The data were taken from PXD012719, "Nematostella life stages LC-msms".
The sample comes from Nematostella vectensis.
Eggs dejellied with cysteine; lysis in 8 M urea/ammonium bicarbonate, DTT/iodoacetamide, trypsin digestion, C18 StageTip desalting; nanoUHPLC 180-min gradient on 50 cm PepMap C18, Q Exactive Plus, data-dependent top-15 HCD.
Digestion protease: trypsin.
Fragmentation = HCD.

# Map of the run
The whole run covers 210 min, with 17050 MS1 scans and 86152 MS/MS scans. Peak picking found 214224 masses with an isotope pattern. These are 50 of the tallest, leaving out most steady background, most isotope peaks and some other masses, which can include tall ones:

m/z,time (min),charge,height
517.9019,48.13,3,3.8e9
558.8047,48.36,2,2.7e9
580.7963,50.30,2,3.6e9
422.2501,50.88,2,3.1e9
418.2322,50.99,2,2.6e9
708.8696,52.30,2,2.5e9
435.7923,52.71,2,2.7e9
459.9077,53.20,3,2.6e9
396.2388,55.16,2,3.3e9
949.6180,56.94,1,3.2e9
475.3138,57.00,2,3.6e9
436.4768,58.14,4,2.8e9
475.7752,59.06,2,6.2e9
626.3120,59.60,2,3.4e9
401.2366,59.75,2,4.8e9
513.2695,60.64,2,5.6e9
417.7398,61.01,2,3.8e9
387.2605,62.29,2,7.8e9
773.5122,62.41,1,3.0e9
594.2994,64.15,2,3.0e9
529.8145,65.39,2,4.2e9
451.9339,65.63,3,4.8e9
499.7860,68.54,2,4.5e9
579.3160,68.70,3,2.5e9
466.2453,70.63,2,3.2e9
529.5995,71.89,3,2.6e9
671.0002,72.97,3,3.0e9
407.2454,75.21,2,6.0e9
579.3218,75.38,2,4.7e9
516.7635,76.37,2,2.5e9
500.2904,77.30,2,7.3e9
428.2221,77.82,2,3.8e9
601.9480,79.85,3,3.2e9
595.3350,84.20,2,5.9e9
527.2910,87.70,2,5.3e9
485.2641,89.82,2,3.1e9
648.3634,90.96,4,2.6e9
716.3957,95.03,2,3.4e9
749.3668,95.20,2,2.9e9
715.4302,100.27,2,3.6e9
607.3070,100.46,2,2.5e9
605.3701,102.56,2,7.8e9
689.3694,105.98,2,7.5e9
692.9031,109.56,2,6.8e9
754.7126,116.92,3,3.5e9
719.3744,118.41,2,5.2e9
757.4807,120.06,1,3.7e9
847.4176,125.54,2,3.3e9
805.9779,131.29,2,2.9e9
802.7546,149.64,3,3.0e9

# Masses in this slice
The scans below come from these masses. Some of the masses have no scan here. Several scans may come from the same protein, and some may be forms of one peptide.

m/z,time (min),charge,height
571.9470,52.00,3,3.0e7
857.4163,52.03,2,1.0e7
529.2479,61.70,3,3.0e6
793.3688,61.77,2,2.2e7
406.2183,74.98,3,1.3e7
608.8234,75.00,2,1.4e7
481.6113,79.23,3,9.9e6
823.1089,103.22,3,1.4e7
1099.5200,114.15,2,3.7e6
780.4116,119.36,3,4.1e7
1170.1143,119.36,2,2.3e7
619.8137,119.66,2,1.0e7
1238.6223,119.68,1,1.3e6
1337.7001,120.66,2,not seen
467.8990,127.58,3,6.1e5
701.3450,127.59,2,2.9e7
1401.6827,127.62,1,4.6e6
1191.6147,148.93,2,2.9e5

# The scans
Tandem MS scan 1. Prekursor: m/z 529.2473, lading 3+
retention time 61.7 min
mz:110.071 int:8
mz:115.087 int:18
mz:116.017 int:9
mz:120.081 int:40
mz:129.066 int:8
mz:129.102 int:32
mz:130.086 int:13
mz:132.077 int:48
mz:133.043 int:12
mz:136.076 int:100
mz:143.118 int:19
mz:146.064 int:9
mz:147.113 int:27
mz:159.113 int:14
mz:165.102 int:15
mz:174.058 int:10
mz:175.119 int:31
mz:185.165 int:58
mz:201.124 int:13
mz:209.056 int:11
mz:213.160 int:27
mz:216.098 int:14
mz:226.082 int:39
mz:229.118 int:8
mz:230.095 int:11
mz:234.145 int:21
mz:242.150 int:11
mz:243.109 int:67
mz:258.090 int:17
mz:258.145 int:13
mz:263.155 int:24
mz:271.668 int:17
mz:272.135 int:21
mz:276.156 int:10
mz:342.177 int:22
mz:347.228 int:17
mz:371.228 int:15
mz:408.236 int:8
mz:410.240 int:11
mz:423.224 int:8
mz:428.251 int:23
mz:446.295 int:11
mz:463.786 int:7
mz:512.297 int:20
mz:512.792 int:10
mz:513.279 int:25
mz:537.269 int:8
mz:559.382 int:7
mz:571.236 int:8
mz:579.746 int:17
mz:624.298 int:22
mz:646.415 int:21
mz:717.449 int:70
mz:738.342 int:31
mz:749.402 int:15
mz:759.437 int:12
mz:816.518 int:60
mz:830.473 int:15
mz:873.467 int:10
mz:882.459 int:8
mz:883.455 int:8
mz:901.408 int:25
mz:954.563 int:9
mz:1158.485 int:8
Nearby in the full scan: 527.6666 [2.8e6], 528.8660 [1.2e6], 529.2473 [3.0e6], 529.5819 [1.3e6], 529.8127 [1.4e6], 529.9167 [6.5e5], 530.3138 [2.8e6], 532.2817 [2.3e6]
Annotation:
147.113,y1
276.156,y2
423.224,y3
537.269,y4
624.298,y5
738.342,y6
901.408,y7
1158.485,y9
579.746,y9++
213.160,b2
428.251,b4
129.102,y1-H2O
130.086,y1-NH3
258.145,y2-H2O
571.236,y9-NH3++
410.240,b4-H2O
185.165,a2
120.081,imm F
133.043,imm C(cam)
136.076,imm Y
Possible sequences:
* VITNPC(cam)YNSNFEK | 0.99
Protein: Uncharacterized protein (NEMVEDRAFT_v1g236715, A7RX67)

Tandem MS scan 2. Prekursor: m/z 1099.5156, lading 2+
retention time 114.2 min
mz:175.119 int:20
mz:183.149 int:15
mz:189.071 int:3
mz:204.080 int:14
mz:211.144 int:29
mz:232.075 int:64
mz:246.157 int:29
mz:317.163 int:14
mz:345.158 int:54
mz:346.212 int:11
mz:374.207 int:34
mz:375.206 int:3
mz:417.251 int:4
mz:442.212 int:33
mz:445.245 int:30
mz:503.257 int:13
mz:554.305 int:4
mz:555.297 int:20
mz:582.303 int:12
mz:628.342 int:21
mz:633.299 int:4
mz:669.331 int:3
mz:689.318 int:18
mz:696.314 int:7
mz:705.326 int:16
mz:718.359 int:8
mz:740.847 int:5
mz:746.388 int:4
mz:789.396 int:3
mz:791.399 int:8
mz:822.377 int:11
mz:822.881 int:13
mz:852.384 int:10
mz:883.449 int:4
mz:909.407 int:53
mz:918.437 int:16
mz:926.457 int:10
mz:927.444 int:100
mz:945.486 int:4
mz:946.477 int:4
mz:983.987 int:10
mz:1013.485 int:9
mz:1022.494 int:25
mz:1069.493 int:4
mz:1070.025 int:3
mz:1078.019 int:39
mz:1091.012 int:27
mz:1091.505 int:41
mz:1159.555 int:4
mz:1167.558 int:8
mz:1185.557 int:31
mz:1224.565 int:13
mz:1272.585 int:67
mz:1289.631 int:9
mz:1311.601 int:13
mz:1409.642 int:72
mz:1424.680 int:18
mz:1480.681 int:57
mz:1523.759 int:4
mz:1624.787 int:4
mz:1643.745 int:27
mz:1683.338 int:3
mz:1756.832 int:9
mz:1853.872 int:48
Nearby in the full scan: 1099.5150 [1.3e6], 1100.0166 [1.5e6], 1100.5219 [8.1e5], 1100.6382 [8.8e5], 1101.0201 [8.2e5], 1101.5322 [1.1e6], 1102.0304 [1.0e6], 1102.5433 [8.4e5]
Annotation:
175.119,y1
246.157,y2
503.257,y4
689.318,y6
852.384,y7
909.407,y8
1022.494,y9
1185.557,y10
1272.585,y11
1409.642,y12
705.326,y12++
1480.681,y13
740.847,y13++
1643.745,y14
822.377,y14++
1756.832,y15
1853.872,y16
927.444,y16++
983.987,y17++
232.075,b2
345.158,b3
442.212,b4
555.297,b5
718.359,b6
789.396,b7
926.457,b8
1013.485,b9
1289.631,b11
696.314,y12-H2O++
918.437,y16-H2O++
204.080,a2
317.163,a3
1091.012,precursor-NH3++
183.149,internal LP-CO
211.144,internal LP
374.207,internal PLY
445.245,internal PLYA
582.303,internal PLYAH
669.331,internal PLYAHS
822.881,y14++ iso1
1091.505,precursor-NH3++ iso1
Possible sequences:
* (carb)-GMLPLYAHSYLGYGEQEAR | 0.90
Protein: Uncharacterized protein (NEMVEDRAFT_v1g236715, A7RX67)

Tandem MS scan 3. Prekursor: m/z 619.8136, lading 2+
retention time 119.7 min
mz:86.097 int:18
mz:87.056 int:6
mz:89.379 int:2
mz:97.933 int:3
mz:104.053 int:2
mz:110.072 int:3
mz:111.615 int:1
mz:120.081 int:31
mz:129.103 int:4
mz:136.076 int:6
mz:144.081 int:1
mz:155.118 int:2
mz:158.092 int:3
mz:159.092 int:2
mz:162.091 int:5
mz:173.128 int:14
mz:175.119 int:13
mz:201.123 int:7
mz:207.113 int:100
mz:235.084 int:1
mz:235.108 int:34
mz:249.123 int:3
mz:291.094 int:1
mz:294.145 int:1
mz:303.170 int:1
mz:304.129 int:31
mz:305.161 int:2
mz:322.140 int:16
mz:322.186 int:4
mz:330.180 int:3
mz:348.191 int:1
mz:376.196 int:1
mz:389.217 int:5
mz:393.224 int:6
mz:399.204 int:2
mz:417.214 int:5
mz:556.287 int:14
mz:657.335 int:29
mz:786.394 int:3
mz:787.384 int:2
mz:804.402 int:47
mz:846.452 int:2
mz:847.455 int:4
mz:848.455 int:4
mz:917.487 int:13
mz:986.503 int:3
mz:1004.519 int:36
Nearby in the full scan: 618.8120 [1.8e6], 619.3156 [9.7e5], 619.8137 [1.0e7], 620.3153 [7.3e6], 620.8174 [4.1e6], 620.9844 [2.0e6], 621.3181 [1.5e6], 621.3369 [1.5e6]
Annotation:
175.119,y1
322.186,y2
393.224,y3
556.287,y4
657.335,y5
804.402,y6
917.487,y7
1004.519,y8
235.108,b2
322.140,b3
158.092,y1-NH3
305.161,y2-NH3
376.196,y3-NH3
786.394,y6-H2O
986.503,y8-H2O
304.129,b3-H2O
417.214,b4-H2O
207.113,a2
294.145,a3
173.128,internal SL-CO
201.123,internal SL
249.123,internal FT
330.180,internal FSL-H2O
348.191,internal FSL
86.097,imm L/I
120.081,imm F
136.076,imm Y
Possible sequences:
* SFSLFTYAFR | 0.99
Protein: Uncharacterized protein (NEMVEDRAFT_v1g236715, A7RX67)

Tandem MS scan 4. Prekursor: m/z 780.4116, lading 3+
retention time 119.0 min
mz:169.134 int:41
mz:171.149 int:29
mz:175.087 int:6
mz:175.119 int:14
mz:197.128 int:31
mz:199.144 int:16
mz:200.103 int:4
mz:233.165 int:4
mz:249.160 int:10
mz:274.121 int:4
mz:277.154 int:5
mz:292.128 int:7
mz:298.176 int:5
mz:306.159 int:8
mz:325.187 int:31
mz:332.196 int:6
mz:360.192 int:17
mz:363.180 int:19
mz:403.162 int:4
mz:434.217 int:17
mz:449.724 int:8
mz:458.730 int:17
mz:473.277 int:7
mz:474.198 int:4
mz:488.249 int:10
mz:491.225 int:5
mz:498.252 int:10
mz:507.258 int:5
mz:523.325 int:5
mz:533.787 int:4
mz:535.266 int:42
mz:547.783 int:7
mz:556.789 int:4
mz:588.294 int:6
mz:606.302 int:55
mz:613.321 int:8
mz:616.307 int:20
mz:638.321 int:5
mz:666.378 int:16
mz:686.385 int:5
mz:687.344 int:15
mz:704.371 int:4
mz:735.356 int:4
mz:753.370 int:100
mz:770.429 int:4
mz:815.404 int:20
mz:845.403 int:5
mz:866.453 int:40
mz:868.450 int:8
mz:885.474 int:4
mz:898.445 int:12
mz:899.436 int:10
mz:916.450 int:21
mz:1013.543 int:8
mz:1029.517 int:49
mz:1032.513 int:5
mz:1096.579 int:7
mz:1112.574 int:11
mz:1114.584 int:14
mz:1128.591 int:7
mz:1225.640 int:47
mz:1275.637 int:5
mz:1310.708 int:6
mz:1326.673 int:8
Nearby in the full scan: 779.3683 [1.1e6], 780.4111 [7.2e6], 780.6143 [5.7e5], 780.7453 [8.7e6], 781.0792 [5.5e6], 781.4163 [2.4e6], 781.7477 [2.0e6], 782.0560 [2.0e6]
Annotation:
175.119,y1
306.159,y2
363.180,y3
434.217,y4
535.266,y5
606.302,y6
753.370,y7
866.453,y8
1029.517,y9
1128.591,y10
1225.640,y11
613.321,y11++
1326.673,y12
199.144,b2
523.325,b5
686.385,b6
885.474,b8
1013.543,b9
1114.584,b10
1310.708,b12
588.294,y6-H2O
735.356,y7-H2O
868.450,b8-NH3
1096.579,b10-H2O
171.149,a2
169.134,internal VP-CO
197.128,internal VP
200.103,internal QA
249.160,internal YL-CO
277.154,internal YL
292.128,internal QY
298.176,internal TPV
325.187,internal PVQ
332.196,internal LFA
360.192,internal PVY
473.277,internal PVYL
488.249,internal PVQY
491.225,internal QYQA
616.307,internal PVQYQ
687.344,internal PVQYQA
Possible sequences:
* VVPVQYQAQTPVYLFATAGMR | 0.99
Protein: Uncharacterized protein (NEMVEDRAFT_v1g236715, A7RX67)

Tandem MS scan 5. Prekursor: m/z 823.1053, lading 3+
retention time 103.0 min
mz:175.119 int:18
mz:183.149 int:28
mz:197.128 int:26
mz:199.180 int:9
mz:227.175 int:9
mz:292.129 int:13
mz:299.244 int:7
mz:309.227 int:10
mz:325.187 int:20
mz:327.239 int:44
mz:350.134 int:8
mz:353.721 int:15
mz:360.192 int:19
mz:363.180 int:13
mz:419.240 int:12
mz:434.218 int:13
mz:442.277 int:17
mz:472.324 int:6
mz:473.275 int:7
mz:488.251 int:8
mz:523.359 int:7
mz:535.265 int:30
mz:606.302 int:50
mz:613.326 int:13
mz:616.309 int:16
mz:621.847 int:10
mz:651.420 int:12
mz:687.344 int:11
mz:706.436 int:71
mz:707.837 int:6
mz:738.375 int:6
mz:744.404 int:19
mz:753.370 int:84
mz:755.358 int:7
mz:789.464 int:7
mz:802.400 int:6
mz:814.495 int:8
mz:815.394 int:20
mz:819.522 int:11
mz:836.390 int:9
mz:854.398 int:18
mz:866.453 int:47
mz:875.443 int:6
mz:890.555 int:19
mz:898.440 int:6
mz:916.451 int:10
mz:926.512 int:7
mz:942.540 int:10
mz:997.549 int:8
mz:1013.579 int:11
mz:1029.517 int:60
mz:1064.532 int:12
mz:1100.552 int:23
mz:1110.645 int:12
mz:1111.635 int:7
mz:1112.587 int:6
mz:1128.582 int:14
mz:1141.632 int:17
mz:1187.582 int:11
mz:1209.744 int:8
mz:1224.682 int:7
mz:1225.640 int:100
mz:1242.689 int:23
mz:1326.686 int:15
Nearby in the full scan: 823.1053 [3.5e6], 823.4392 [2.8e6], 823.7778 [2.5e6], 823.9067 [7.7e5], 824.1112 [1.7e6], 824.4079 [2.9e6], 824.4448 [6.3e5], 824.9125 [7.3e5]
Compared with scan 4, the neutral mass is about 128.08 Da heavier. Shared peaks include that scan's y6, y7, y8, y9, y10, y11, y11++ and y12. Moved by the same mass: scan 4's b5 to 651.420 (b6 here), b9 to 1141.632 (b10 here), b10 to 1242.689 (b11 here).
Annotation:
175.119,y1
363.180,y3
434.218,y4
535.265,y5
606.302,y6
753.370,y7
866.453,y8
1029.517,y9
1128.582,y10
1225.640,y11
613.326,y11++
1326.686,y12
327.239,b3
523.359,b5
651.420,b6
942.540,b8
1013.579,b9
1141.632,b10
1242.689,b11
621.847,b11++
309.227,b3-H2O
1224.682,b11-H2O
299.244,a3
197.128,internal VP
292.129,internal QY
325.187,internal PVQ
360.192,internal PVY
473.275,internal PVYL
488.251,internal PVQY
616.309,internal PVQYQ
687.344,internal PVQYQA
Possible sequences:
* KVVPVQYQAQTPVYLFATAGMR | 0.90
Protein: Uncharacterized protein (NEMVEDRAFT_v1g236715, A7RX67)

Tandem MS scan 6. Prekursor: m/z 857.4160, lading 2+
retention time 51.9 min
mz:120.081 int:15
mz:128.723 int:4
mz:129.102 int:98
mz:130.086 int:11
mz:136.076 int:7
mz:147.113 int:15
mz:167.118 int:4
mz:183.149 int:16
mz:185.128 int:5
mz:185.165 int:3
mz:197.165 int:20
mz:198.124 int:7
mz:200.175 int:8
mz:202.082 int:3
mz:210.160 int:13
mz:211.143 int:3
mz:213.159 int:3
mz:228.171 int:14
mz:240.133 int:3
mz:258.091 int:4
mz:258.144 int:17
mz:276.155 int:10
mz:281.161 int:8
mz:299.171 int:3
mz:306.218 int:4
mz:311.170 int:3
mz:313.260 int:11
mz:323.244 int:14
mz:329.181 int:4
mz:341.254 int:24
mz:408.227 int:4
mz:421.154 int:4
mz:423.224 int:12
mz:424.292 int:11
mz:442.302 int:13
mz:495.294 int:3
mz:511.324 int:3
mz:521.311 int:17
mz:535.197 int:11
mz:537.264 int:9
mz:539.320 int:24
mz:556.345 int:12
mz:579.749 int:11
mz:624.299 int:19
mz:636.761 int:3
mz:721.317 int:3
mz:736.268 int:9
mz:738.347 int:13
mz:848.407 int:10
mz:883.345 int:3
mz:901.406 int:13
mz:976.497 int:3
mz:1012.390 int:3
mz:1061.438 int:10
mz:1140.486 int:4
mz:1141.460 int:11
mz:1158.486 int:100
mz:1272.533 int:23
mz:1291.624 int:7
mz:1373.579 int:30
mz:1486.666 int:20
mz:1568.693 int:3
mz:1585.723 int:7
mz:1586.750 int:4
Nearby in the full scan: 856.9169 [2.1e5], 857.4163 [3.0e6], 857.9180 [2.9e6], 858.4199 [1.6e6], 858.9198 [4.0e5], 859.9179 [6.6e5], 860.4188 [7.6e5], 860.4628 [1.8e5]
Relative to scan 1, the neutral mass is about 128.10 Da heavier. Shared peaks include scan 1's y2, y3, y4, y5, y6, y7, y9 and y9++. Moved by the same mass: scan 1's b2 to 341.254 (b3 here), b4 to 556.345 (b5 here).
Annotation:
147.113,y1
276.155,y2
423.224,y3
537.264,y4
624.299,y5
738.347,y6
901.406,y7
1061.438,y8
1158.486,y9
579.749,y9++
1272.533,y10
1373.579,y11
1486.666,y12
1585.723,y13
228.171,b2
341.254,b3
442.302,b4
556.345,b5
976.497,b8
1291.624,b11
129.102,y1-H2O
130.086,y1-NH3
258.144,y2-H2O
721.317,y6-NH3
1140.486,y9-H2O
1141.460,y9-NH3
1568.693,y13-NH3
210.160,b2-H2O
211.143,b2-NH3
323.244,b3-H2O
424.292,b4-H2O
539.320,b5-NH3
200.175,a2
313.260,a3
848.407,precursor-H2O++
185.165,internal VI-CO
202.082,internal NS
213.159,internal VI
258.091,internal PC(cam)
311.170,internal ITN-H2O
329.181,internal ITN
421.154,internal PC(cam)Y
535.197,internal NPC(cam)Y
736.268,internal PC(cam)YNSN
120.081,imm F
136.076,imm Y
Possible sequences:
* KVITNPC(cam)YNSNFEK | 0.99
Protein: Uncharacterized protein (NEMVEDRAFT_v1g236715, A7RX67)

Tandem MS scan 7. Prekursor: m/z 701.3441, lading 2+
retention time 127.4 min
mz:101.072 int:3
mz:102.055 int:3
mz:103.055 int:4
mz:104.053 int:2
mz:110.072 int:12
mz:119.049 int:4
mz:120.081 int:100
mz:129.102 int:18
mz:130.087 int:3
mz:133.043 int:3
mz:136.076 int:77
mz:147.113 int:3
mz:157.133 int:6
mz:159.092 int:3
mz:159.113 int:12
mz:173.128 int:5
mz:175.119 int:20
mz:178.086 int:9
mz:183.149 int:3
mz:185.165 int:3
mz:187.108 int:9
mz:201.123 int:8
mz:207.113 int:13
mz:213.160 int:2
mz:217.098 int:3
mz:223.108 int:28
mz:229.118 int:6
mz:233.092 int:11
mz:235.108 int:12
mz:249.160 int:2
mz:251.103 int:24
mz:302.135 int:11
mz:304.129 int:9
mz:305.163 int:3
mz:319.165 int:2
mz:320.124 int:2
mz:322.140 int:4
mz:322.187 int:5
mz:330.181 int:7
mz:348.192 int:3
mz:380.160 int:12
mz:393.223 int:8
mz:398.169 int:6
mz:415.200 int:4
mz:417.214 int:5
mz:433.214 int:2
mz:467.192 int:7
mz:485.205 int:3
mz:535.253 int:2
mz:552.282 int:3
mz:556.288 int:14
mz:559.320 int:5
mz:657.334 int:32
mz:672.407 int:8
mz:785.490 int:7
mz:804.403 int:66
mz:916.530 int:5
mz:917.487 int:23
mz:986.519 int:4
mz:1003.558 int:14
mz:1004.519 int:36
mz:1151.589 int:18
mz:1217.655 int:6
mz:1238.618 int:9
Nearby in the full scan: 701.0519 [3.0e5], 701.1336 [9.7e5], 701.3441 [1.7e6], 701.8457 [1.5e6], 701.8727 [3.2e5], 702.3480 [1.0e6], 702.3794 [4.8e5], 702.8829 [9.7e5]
Against scan 3, this peptide measures about 163.06 Da heavier. The peaks in common include scan 3's y1, y2, y3, y4, y5, y6, y7 and y8. Moved by the same mass: that scan's b2 to 398.169 (b3 here), b3 to 485.205 (b4 here).
Annotation:
175.119,y1
322.187,y2
393.223,y3
556.288,y4
657.334,y5
804.403,y6
917.487,y7
1004.519,y8
1151.589,y9
1238.618,y10
251.103,b2
398.169,b3
485.205,b4
305.163,y2-NH3
233.092,b2-H2O
380.160,b3-H2O
467.192,b4-H2O
223.108,a2
173.128,internal SL-CO
201.123,internal SL
207.113,internal SF-CO
217.098,internal SF-H2O
235.108,internal SF
304.129,internal SFS-H2O
322.140,internal SFS
330.181,internal FSL-H2O
348.192,internal FSL
120.081,imm F
136.076,imm Y
Possible sequences:
* YSFSLFTYAFR | 0.99
Protein: Uncharacterized protein (NEMVEDRAFT_v1g236715, A7RX67)

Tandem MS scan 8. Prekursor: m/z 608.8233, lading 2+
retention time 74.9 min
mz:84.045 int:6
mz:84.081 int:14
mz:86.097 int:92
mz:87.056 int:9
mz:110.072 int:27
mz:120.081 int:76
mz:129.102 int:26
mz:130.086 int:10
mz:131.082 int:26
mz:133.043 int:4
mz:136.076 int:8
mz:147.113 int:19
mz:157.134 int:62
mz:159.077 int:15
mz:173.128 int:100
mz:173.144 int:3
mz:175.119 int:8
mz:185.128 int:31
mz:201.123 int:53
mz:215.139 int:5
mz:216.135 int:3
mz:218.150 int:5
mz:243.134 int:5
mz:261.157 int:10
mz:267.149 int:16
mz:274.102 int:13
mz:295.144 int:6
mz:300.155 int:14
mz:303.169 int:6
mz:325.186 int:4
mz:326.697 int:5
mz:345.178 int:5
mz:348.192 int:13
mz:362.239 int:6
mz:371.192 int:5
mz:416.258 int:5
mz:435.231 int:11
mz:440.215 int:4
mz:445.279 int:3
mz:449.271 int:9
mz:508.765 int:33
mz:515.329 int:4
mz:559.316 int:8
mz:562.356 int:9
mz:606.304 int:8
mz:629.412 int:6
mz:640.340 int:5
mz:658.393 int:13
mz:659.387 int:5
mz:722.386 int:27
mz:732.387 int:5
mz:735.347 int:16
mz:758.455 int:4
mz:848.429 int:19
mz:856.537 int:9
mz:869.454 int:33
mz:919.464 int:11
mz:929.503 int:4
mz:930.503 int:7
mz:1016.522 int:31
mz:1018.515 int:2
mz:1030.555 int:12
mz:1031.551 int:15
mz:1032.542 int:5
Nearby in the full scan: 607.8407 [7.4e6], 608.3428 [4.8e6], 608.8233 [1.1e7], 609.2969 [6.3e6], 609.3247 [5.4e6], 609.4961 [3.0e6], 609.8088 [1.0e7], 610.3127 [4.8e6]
Annotation:
147.113,y1
362.239,y3
449.271,y4
562.356,y5
722.386,y6
869.454,y7
435.231,y7++
1016.522,y8
508.765,y8++
201.123,b2
348.192,b3
129.102,y1-H2O
130.086,y1-NH3
173.128,a2
216.135,internal SK
267.149,internal FF-CO
295.144,internal FF
84.081,imm K-NH3
86.097,imm L/I
120.081,imm F
133.043,imm C(cam)
Possible sequences:
* SLFFC(cam)LSSKK | 0.99
Protein: Uncharacterized protein (NEMVEDRAFT_v1g236715, A7RX67)

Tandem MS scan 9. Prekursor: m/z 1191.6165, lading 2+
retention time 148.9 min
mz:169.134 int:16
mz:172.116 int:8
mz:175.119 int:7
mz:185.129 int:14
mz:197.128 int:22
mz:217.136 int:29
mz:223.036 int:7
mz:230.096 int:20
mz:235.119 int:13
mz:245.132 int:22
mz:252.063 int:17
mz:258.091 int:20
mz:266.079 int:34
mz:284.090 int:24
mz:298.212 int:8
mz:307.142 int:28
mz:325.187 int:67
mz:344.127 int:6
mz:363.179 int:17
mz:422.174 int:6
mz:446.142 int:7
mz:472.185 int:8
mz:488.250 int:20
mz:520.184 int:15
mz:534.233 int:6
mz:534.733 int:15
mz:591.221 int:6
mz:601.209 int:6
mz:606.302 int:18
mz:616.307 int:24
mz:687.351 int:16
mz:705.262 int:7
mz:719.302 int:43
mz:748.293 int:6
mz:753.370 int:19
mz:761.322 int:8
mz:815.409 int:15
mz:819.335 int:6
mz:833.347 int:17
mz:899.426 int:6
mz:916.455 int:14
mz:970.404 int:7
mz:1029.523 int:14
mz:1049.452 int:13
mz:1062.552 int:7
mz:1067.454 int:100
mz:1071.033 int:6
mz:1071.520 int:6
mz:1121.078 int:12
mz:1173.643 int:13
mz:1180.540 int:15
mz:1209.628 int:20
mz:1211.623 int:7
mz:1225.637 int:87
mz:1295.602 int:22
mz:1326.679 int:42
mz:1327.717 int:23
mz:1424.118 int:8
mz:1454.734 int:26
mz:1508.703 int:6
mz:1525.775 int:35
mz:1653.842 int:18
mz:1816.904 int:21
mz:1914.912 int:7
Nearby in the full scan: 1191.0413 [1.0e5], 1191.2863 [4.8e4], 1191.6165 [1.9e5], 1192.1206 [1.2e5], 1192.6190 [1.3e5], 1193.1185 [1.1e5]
Compared with scan 4, this peptide measures about 43.01 Da heavier. The peaks in common include that scan's y1, y3, y6, y7, y9, y11 and y12.
Annotation:
175.119,y1
363.179,y3
606.302,y6
753.370,y7
1029.523,y9
1225.637,y11
1326.679,y12
1454.734,y13
1525.775,y14
1653.842,y15
1816.904,y16
1071.033,y19++
325.187,internal PVQ
488.250,internal PVQY
616.307,internal PVQYQ
Possible sequences:
* (carb)-VVPVQYQAQTPVYLFATAGMR | 0.75
* anything else | 0.25
Protein: Uncharacterized protein (NEMVEDRAFT_v1g236715, A7RX67), if the peptide is right

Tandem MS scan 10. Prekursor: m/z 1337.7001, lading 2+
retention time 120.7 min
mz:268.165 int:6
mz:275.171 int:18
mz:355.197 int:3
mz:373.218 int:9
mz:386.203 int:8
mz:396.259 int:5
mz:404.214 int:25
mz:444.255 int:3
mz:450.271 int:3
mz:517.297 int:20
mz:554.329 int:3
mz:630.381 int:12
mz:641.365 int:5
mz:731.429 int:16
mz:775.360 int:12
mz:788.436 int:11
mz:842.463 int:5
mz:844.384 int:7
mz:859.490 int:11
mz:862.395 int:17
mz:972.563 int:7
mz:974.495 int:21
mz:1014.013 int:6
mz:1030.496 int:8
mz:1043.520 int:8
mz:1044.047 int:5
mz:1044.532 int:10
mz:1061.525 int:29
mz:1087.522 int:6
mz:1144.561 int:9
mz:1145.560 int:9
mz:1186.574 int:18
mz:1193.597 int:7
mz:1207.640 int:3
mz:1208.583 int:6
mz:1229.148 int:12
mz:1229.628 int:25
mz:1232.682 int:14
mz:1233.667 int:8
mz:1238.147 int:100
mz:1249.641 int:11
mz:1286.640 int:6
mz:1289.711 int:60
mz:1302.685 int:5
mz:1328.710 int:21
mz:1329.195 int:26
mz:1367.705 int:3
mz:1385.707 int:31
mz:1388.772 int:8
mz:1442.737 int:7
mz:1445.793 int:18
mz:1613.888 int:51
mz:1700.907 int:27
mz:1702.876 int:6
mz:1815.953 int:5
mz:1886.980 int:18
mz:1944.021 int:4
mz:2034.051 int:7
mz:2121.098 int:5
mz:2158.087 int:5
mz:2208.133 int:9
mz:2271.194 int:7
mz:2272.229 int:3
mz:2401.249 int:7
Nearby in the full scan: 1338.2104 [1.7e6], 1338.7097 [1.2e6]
Annotation:
275.171,y3
404.214,y4
517.297,y5
630.381,y6
731.429,y7
859.490,y8
972.563,y9
1232.682,y11
1289.711,y12
1388.772,y13
1445.793,y14
1613.888,y16
1700.907,y17
1886.980,y19
2034.051,y20
2121.098,y21
2208.133,y22
1238.147,y25++
554.329,b6
641.365,b7
788.436,b8
974.495,b10
1061.525,b11
1229.628,b13
1286.640,b14
1385.707,b15
1442.737,b16
1702.876,b18
1815.953,b19
1944.021,b20
2158.087,b22
2271.194,b23
1229.148,b25++
386.203,y4-H2O
842.463,y8-NH3
450.271,b5-NH3
1043.520,b11-H2O
1367.705,b15-H2O
1014.013,b21-H2O++
1328.710,precursor-H2O++
1329.195,precursor-NH3++
268.165,internal PGL
355.197,internal PGLS
396.259,internal KPGL
1044.532,b11-H2O iso1
Possible sequences:
* AKPGLSSFGESPAGVGPYLQTLIEGAK | 0.90
Protein: Uncharacterized protein (NEMVEDRAFT_v1g236715, A7RX67)

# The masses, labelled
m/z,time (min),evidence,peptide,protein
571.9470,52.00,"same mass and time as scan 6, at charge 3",KVITNPC(cam)YNSNFEK,Uncharacterized protein (A7RX67)
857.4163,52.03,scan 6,KVITNPC(cam)YNSNFEK,Uncharacterized protein (A7RX67)
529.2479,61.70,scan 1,VITNPC(cam)YNSNFEK,Uncharacterized protein (A7RX67)
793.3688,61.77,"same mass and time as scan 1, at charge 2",VITNPC(cam)YNSNFEK,Uncharacterized protein (A7RX67)
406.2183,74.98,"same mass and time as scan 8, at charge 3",SLFFC(cam)LSSKK,Uncharacterized protein (A7RX67)
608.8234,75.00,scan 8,SLFFC(cam)LSSKK,Uncharacterized protein (A7RX67)
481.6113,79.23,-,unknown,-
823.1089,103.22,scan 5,KVVPVQYQAQTPVYLFATAGMR,Uncharacterized protein (A7RX67)
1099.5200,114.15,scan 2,(carb)-GMLPLYAHSYLGYGEQEAR,Uncharacterized protein (A7RX67)
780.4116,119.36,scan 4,VVPVQYQAQTPVYLFATAGMR,Uncharacterized protein (A7RX67)
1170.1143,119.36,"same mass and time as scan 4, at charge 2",VVPVQYQAQTPVYLFATAGMR,Uncharacterized protein (A7RX67)
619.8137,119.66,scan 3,SFSLFTYAFR,Uncharacterized protein (A7RX67)
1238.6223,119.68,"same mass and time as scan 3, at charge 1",SFSLFTYAFR,Uncharacterized protein (A7RX67)
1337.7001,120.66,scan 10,AKPGLSSFGESPAGVGPYLQTLIEGAK,Uncharacterized protein (A7RX67)
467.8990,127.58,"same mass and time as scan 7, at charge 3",YSFSLFTYAFR,Uncharacterized protein (A7RX67)
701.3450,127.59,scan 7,YSFSLFTYAFR,Uncharacterized protein (A7RX67)
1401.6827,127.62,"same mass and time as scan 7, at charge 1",YSFSLFTYAFR,Uncharacterized protein (A7RX67)
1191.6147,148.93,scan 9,(carb)-VVPVQYQAQTPVYLFATAGMR (uncertain),"Uncharacterized protein (A7RX67), if the peptide is right"

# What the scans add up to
- Scans 1, 2, 3, 4, 5, 6, 7, 8 and 10: 9 peptides of Uncharacterized protein (NEMVEDRAFT_v1g236715, A7RX67). These scans cover residues 70-118, 213-231, 247-260, 286-295 and 311-321 of its 411 residues. Scan 9 may belong here too.